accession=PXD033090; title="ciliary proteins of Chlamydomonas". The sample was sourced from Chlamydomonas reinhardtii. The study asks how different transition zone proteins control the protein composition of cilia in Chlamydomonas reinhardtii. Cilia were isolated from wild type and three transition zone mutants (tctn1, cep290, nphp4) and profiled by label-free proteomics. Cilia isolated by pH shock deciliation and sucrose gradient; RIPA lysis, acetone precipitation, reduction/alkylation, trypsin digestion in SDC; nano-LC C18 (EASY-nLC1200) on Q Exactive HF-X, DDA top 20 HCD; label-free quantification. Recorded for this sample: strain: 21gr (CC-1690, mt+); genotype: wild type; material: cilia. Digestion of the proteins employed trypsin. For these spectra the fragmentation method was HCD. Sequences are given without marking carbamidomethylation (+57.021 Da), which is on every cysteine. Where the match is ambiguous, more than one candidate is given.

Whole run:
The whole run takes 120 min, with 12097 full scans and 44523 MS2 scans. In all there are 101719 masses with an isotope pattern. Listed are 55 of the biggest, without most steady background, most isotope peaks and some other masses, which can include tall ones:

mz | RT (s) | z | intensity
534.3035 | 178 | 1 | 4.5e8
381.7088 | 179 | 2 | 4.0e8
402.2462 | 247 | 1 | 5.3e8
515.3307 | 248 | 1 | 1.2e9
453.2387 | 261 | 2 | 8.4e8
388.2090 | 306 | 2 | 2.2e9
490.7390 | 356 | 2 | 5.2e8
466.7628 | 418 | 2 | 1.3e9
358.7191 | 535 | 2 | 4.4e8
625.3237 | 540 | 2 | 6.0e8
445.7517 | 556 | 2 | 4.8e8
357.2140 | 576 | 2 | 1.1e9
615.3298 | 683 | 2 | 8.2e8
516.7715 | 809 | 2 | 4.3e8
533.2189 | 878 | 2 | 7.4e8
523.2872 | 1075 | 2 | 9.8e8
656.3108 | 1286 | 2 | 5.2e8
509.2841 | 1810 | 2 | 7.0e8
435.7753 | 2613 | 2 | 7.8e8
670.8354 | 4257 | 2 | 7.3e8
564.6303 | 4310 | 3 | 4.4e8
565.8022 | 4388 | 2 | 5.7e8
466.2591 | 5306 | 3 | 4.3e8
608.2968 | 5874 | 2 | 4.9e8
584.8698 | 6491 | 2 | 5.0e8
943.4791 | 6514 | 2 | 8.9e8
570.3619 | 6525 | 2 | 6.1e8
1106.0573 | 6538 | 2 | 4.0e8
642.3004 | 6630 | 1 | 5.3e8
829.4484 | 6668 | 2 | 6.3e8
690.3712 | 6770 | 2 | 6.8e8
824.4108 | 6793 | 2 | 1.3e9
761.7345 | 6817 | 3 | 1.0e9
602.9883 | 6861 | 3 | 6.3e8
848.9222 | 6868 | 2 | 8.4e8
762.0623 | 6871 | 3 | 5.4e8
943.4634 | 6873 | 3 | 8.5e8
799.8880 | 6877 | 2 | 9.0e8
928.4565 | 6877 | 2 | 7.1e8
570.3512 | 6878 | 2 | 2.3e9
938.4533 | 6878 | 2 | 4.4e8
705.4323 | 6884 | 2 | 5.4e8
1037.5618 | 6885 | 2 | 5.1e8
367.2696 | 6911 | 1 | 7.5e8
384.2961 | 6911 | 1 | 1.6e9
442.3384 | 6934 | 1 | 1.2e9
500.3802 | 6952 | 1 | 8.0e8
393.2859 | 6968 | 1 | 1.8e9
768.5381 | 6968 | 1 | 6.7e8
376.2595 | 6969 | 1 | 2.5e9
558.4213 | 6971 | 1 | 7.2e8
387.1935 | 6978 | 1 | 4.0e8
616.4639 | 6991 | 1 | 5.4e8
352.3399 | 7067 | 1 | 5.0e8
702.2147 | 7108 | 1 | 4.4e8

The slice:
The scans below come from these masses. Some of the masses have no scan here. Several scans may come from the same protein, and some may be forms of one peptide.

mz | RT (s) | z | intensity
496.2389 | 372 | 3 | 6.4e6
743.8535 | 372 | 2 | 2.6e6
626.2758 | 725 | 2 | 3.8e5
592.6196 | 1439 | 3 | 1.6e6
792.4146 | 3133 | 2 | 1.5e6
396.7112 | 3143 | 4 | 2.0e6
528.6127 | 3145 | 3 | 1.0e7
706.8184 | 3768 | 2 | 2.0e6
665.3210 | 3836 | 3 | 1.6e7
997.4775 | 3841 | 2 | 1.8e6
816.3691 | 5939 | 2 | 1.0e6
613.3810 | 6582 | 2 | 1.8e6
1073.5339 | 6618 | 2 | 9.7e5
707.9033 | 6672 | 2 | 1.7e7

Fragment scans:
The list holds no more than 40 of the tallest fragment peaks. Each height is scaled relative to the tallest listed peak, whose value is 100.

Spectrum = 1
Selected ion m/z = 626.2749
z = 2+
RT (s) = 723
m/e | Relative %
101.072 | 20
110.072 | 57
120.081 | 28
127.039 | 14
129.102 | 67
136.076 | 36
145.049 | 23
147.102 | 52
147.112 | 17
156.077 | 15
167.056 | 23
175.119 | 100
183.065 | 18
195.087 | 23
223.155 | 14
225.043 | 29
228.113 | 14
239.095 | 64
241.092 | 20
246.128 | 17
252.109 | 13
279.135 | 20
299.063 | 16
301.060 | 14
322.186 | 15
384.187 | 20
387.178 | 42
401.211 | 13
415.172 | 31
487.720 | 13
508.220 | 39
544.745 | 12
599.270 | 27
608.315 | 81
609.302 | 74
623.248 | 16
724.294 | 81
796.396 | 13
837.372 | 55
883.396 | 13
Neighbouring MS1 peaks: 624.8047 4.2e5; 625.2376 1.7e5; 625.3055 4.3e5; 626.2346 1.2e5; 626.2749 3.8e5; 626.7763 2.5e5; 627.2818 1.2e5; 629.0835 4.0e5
Putative peptide: YGGHITDSMDR [99%]
Peak assignments: {"immonium H": 110.072, "immonium Y": 136.076, "y1": 175.119, "internal-GGH": 252.109, "a4": 387.178, "b4": 415.172, "y8²⁺": 487.720, "y4": 508.220, "y10²⁺": 544.745, "y5": 623.248, "y6": 724.294, "y7": 837.372}

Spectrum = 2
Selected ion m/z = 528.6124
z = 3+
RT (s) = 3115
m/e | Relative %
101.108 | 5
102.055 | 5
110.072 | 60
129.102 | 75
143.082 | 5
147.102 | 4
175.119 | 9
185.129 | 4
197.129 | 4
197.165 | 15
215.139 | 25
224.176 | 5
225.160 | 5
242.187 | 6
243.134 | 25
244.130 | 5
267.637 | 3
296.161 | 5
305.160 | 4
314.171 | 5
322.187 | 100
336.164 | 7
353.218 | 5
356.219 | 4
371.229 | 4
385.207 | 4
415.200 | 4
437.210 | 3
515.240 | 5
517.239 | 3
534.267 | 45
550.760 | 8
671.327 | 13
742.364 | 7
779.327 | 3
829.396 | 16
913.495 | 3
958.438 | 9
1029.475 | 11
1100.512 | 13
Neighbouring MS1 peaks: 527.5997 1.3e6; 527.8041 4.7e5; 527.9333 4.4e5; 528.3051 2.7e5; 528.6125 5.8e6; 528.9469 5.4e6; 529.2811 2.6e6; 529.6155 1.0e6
Putative peptide: KLEIAAESAHPDFR [99%]
Peak assignments: {"a1": 101.108, "immonium E": 102.055, "immonium H": 110.072, "internal-AA": 143.082, "y1": 175.119, "internal-IA": 185.129, "internal-LE-CO": 215.139, "b2-H2O": 224.176, "b2-NH3": 225.160, "b2": 242.187, "internal-LE": 243.134, "y4²⁺": 267.637, "internal-EIA-H2O": 296.161, "y2-NH3": 305.160, "internal-EIA": 314.171, "y2": 322.187, "y5²⁺": 336.164, "b3-H2O": 353.218, "internal-LEI": 356.219, "b3": 371.229, "internal-EIAA": 385.207, "y7²⁺": 415.200, "y3": 437.210, "y9²⁺": 515.240, "y4-NH3": 517.239, "y4": 534.267, "y10²⁺": 550.760, "y5": 671.327, "y6": 742.364, "y7": 829.396, "b9": 913.495, "y8": 958.438, "y9": 1029.475, "y10": 1100.512}

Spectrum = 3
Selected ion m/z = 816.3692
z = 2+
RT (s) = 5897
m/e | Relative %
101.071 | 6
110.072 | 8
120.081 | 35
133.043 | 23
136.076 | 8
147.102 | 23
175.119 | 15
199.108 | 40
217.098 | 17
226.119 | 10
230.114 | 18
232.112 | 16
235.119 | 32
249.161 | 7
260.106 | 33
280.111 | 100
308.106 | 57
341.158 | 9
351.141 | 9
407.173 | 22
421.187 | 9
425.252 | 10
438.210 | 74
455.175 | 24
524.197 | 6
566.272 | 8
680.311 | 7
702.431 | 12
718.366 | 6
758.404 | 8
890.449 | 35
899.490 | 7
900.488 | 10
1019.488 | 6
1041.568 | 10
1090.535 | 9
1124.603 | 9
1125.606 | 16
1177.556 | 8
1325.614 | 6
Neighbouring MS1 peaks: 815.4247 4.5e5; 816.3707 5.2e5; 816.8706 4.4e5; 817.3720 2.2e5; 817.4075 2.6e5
Putative peptide: CFFSAEPINGAPHAN [99%]
Peak assignments: {"immonium H": 110.072, "immonium F": 120.081, "a1": 133.043, "internal-GAP": 226.119, "internal-PH": 235.119, "a2": 280.111, "b2": 308.106, "y3": 341.158, "y4-NH3": 421.187, "y4": 438.210, "b3": 455.175, "b4-H2O": 524.197, "y6": 566.272, "y7": 680.311, "y9": 890.449, "y10": 1019.488, "y11": 1090.535, "y12": 1177.556}

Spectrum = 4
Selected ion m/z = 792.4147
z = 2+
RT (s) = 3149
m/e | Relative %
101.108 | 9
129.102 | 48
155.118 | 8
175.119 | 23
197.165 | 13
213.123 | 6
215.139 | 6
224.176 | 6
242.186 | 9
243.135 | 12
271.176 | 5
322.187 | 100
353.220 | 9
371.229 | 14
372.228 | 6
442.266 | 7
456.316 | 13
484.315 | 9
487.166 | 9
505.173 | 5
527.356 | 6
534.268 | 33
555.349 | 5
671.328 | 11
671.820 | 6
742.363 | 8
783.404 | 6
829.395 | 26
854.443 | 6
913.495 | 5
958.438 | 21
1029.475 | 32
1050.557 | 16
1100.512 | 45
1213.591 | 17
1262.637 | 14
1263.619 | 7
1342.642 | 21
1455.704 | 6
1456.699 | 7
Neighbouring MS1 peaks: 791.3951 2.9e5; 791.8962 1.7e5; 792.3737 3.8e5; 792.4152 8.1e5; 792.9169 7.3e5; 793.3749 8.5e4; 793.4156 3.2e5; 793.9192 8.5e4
Same neutral mass as scan 2, in a different charge state. Recurring here: that scan's y2, y4, y5, y6, y7, y8, y9 and y10.
Putative peptide: KLEIAAESAHPDFR [99%]
Peak assignments: {"a1": 101.108, "y1": 175.119, "internal-LE-CO": 215.139, "b2-H2O": 224.176, "b2": 242.186, "internal-LE": 243.135, "y2": 322.187, "b3-H2O": 353.220, "b3": 371.229, "a4": 456.316, "b4": 484.315, "a5": 527.356, "y4": 534.268, "b5": 555.349, "y5": 671.328, "y12²⁺": 671.820, "y6": 742.363, "precursor-H2O²⁺": 783.404, "y7": 829.395, "b9": 913.495, "y8": 958.438, "y9": 1029.475, "b10": 1050.557, "y10": 1100.512, "y11": 1213.591, "b12": 1262.637, "y12": 1342.642}

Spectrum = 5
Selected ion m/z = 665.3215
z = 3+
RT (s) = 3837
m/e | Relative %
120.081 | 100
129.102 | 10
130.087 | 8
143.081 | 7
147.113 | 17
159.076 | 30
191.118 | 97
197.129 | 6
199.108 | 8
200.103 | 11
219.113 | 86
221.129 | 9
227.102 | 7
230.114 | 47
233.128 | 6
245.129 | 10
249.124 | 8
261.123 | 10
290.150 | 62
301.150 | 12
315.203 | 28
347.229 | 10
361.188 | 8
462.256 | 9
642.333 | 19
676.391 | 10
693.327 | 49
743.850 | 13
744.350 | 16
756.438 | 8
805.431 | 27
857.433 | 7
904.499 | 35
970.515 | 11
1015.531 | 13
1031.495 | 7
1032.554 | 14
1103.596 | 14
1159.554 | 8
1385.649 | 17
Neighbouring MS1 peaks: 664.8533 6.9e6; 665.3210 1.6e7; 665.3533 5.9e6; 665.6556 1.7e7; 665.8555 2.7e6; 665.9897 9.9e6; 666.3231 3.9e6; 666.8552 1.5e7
Putative peptide: AFAAFTPEQCDRPSTPAK [99%]
Peak assignments: {"immonium F": 120.081, "y1-H2O": 129.102, "y1-NH3": 130.087, "internal-AA": 143.081, "y1": 147.113, "a2": 191.118, "internal-TP": 199.108, "b2": 219.113, "internal-FT-CO": 221.129, "internal-PE": 227.102, "internal-FT": 249.124, "b3": 290.150, "y3": 315.203, "b4": 361.188, "y12²⁺": 693.327, "y13²⁺": 743.850, "y13²⁺ iso1": 744.350, "y7": 756.438, "y9": 1031.495, "y10": 1159.554, "y12": 1385.649}

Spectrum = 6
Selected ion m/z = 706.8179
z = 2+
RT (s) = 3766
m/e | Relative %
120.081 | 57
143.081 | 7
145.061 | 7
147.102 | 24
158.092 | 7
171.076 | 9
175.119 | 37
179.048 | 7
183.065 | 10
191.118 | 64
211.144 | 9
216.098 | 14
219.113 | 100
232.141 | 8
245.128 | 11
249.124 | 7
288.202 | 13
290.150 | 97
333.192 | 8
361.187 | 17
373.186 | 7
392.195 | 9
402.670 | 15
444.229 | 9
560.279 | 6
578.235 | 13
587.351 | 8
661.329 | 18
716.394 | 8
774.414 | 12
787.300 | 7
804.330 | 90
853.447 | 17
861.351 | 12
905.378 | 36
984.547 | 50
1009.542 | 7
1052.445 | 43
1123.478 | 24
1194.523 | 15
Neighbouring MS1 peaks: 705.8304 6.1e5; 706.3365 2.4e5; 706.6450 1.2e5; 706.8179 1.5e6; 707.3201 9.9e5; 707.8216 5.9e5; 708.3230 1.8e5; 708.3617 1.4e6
Relative to scan 5, the neutral mass is about 581.32 Da lighter. Recurring here: scan 5's b2, b3 and b4. Moved by the same mass, divided by the ion's charge: scan 5's y7 to 175.119 (y1 here), y10 to 578.235 (y4 here), y12 to 804.330 (y6 here), y12²⁺ to 402.670 (y6²⁺ here).
Putative peptide: AFAAFTPEQCDR [99%]
Peak assignments: {"immonium F": 120.081, "internal-AA": 143.081, "y1-NH3": 158.092, "y1": 175.119, "a2": 191.118, "b2": 219.113, "internal-FT": 249.124, "b3": 290.150, "a4": 333.192, "b4": 361.187, "y6²⁺": 402.670, "y4": 578.235, "y6-NH3": 787.300, "y6": 804.330, "y7": 905.378, "y8": 1052.445, "b10": 1123.478, "y10": 1194.523}

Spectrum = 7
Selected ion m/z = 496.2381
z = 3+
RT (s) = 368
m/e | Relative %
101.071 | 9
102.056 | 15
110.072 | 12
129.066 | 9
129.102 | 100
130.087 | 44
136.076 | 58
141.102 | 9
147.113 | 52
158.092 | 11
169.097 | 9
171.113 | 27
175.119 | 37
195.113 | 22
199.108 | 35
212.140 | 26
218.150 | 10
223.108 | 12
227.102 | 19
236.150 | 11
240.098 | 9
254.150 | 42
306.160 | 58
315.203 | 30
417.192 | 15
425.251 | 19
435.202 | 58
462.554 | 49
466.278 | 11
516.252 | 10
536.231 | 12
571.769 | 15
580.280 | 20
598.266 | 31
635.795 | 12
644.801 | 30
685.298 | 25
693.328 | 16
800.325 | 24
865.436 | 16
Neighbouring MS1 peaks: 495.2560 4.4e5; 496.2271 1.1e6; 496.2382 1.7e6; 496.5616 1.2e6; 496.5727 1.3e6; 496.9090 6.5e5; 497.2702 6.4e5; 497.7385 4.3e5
Against scan 5, the neutral mass is about 507.25 Da lighter. Shared peaks include that scan's y1, y3 and y12²⁺.
Putative peptide: TPEQCDRPSTPAK [99%]
Peak assignments: {"immonium Q": 101.071, "immonium E": 102.056, "y1-H2O": 129.102, "y1-NH3": 130.087, "y1": 147.113, "a2": 171.113, "b2": 199.108, "y2": 218.150, "y3": 315.203, "y12³⁺": 462.554, "y9²⁺": 516.252, "b9²⁺": 536.231, "y10-NH3²⁺": 571.769, "y10²⁺": 580.280, "y11-H2O²⁺": 635.795, "y11²⁺": 644.801, "y12²⁺": 693.328}

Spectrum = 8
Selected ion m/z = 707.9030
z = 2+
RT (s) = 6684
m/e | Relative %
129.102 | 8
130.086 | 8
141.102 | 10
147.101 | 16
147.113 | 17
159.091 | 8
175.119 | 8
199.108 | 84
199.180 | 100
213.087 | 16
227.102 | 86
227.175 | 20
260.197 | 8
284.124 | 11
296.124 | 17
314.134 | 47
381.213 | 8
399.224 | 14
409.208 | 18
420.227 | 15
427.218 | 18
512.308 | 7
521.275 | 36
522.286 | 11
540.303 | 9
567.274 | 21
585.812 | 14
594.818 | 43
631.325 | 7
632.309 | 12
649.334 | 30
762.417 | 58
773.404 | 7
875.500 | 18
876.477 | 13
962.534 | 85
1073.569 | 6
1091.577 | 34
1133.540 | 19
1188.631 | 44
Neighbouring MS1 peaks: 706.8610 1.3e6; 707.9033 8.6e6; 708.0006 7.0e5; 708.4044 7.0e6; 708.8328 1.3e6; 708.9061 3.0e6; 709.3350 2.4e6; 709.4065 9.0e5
Putative peptide: IIPESILQTCIK [99%]
Peak assignments: {"y1-H2O": 129.102, "y1-NH3": 130.086, "y1": 147.113, "internal-PE-CO": 199.108, "a2": 199.180, "internal-PE": 227.102, "b2": 227.175, "y2": 260.197, "internal-PES-H2O": 296.124, "internal-PES": 314.134, "y3": 420.227, "internal-IPES": 427.218, "a5": 512.308, "y4": 521.275, "b5": 540.303, "y10-H2O²⁺": 585.812, "y10²⁺": 594.818, "y5-H2O": 631.325, "y5-NH3": 632.309, "y5": 649.334, "y6": 762.417, "y7": 875.500, "y8": 962.534, "y9-H2O": 1073.569, "y9": 1091.577, "y10": 1188.631}

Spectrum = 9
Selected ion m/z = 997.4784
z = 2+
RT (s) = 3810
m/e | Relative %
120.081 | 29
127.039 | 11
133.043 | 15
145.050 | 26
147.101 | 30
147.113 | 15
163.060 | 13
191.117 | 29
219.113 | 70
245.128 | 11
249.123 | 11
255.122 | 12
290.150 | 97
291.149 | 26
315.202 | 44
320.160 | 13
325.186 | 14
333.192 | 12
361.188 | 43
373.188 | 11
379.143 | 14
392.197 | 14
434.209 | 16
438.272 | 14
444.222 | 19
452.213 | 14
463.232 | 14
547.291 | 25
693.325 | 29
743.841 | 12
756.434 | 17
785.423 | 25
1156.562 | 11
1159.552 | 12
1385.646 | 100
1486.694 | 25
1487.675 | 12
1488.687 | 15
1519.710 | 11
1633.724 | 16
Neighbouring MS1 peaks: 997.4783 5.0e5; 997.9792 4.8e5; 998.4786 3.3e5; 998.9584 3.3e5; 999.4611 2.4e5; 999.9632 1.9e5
The same neutral mass as scan 5, at another charge and at about the same time. Shared peaks include scan 5's b3, b4, y1, y3, y7, y10, y12 and y12²⁺.
Putative peptide: AFAAFTPEQCDRPSTPAK [99%]
Peak assignments: {"immonium F": 120.081, "immonium C(cam)": 133.043, "y1": 147.113, "a2": 191.117, "b2": 219.113, "internal-FT": 249.123, "b3": 290.150, "y3": 315.202, "internal-AFT": 320.160, "a4": 333.192, "b4": 361.188, "y12²⁺": 693.325, "y7": 756.434, "y10": 1159.552, "y12": 1385.646, "y13": 1486.694}

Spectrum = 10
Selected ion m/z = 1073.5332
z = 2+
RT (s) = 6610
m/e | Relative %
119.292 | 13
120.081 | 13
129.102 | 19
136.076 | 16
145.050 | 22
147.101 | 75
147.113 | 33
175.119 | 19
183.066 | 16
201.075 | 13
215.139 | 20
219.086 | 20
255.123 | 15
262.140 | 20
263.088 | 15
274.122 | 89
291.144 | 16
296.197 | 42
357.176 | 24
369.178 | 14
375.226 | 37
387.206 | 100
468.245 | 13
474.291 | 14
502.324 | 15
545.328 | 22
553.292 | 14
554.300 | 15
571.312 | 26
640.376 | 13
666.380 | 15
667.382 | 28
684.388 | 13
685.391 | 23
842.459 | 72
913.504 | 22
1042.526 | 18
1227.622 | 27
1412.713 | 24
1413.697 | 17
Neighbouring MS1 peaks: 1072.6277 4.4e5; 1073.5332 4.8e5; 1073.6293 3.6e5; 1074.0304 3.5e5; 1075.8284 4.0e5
Putative peptide: LCLISM(+15.99)GQGQEAPAEAVLDK [99%]
Peak assignments: {"y1-H2O": 129.102, "y1": 147.113, "y2": 262.140, "b2": 274.122, "internal-EAPA": 369.178, "y3": 375.226, "b3": 387.206, "internal-PAEAV": 468.245, "y4": 474.291, "y5": 545.328, "y8": 842.459, "y9": 913.504, "y10": 1042.526, "y12": 1227.622, "y14": 1412.713}

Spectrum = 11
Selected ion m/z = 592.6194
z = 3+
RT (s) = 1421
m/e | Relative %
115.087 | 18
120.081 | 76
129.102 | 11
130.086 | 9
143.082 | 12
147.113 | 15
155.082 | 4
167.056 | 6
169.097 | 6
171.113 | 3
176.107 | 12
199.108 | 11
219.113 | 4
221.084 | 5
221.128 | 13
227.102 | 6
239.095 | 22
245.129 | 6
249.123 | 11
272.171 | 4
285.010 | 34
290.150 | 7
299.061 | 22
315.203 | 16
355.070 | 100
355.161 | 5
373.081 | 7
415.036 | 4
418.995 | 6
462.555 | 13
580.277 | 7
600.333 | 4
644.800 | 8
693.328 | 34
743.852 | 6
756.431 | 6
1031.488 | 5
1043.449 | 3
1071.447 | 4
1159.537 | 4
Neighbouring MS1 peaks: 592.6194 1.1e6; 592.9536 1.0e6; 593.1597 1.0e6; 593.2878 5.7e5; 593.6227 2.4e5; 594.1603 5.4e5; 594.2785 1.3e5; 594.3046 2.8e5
Against scan 9, this peptide measures about 218.11 Da lighter. The peaks in common include scan 9's y1, y3, y7, y10 and y12²⁺. Moved by the same mass: that scan's b4 to 143.082 (b2 here).
Putative peptide: AAFTPEQCDRPSTPAK [99%]
Peak assignments: {"a2": 115.087, "immonium F": 120.081, "y1-H2O": 129.102, "y1-NH3": 130.086, "b2": 143.082, "y1": 147.113, "internal-PA": 169.097, "internal-TP-CO": 171.113, "internal-TP": 199.108, "internal-AF": 219.113, "internal-FT-CO": 221.128, "internal-PE": 227.102, "internal-FT": 249.123, "b3": 290.150, "y3": 315.203, "internal-PEQ": 355.161, "y10²⁺": 580.277, "y6": 600.333, "y11²⁺": 644.800, "y12²⁺": 693.328, "y13²⁺": 743.852, "y7": 756.431, "y9": 1031.488, "y10": 1159.537}

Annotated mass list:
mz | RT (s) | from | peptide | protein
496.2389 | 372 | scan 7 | TPEQCDRPSTPAK | ODA11
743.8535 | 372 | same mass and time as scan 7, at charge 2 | TPEQCDRPSTPAK | ODA11
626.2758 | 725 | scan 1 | YGGHITDSMDR | ODA11
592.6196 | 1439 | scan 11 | AAFTPEQCDRPSTPAK | ODA11
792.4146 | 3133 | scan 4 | KLEIAAESAHPDFR | ODA11
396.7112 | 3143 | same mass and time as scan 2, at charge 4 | KLEIAAESAHPDFR | ODA11
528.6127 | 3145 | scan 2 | KLEIAAESAHPDFR | ODA11
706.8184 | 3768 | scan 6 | AFAAFTPEQCDR | ODA11
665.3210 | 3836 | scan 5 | AFAAFTPEQCDRPSTPAK | ODA11
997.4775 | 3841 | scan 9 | AFAAFTPEQCDRPSTPAK | ODA11
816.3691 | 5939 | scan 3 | CFFSAEPINGAPHAN | ODA11
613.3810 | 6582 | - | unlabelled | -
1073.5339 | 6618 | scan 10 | LCLISM(+15.99)GQGQEAPAEAVLDK | ODA11
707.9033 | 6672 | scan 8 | IIPESILQTCIK | ODA11

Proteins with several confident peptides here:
- Scans 1, 2, 3, 4, 5, 6, 7, 8, 9, 10 and 11: 9 peptides of Dynein alpha chain, flagellar outer arm (ODA11, Q39610). These scans cover residues 3906-3925, 3951-3991, 4007-4024 and 4104-4114 of its 4499 residues.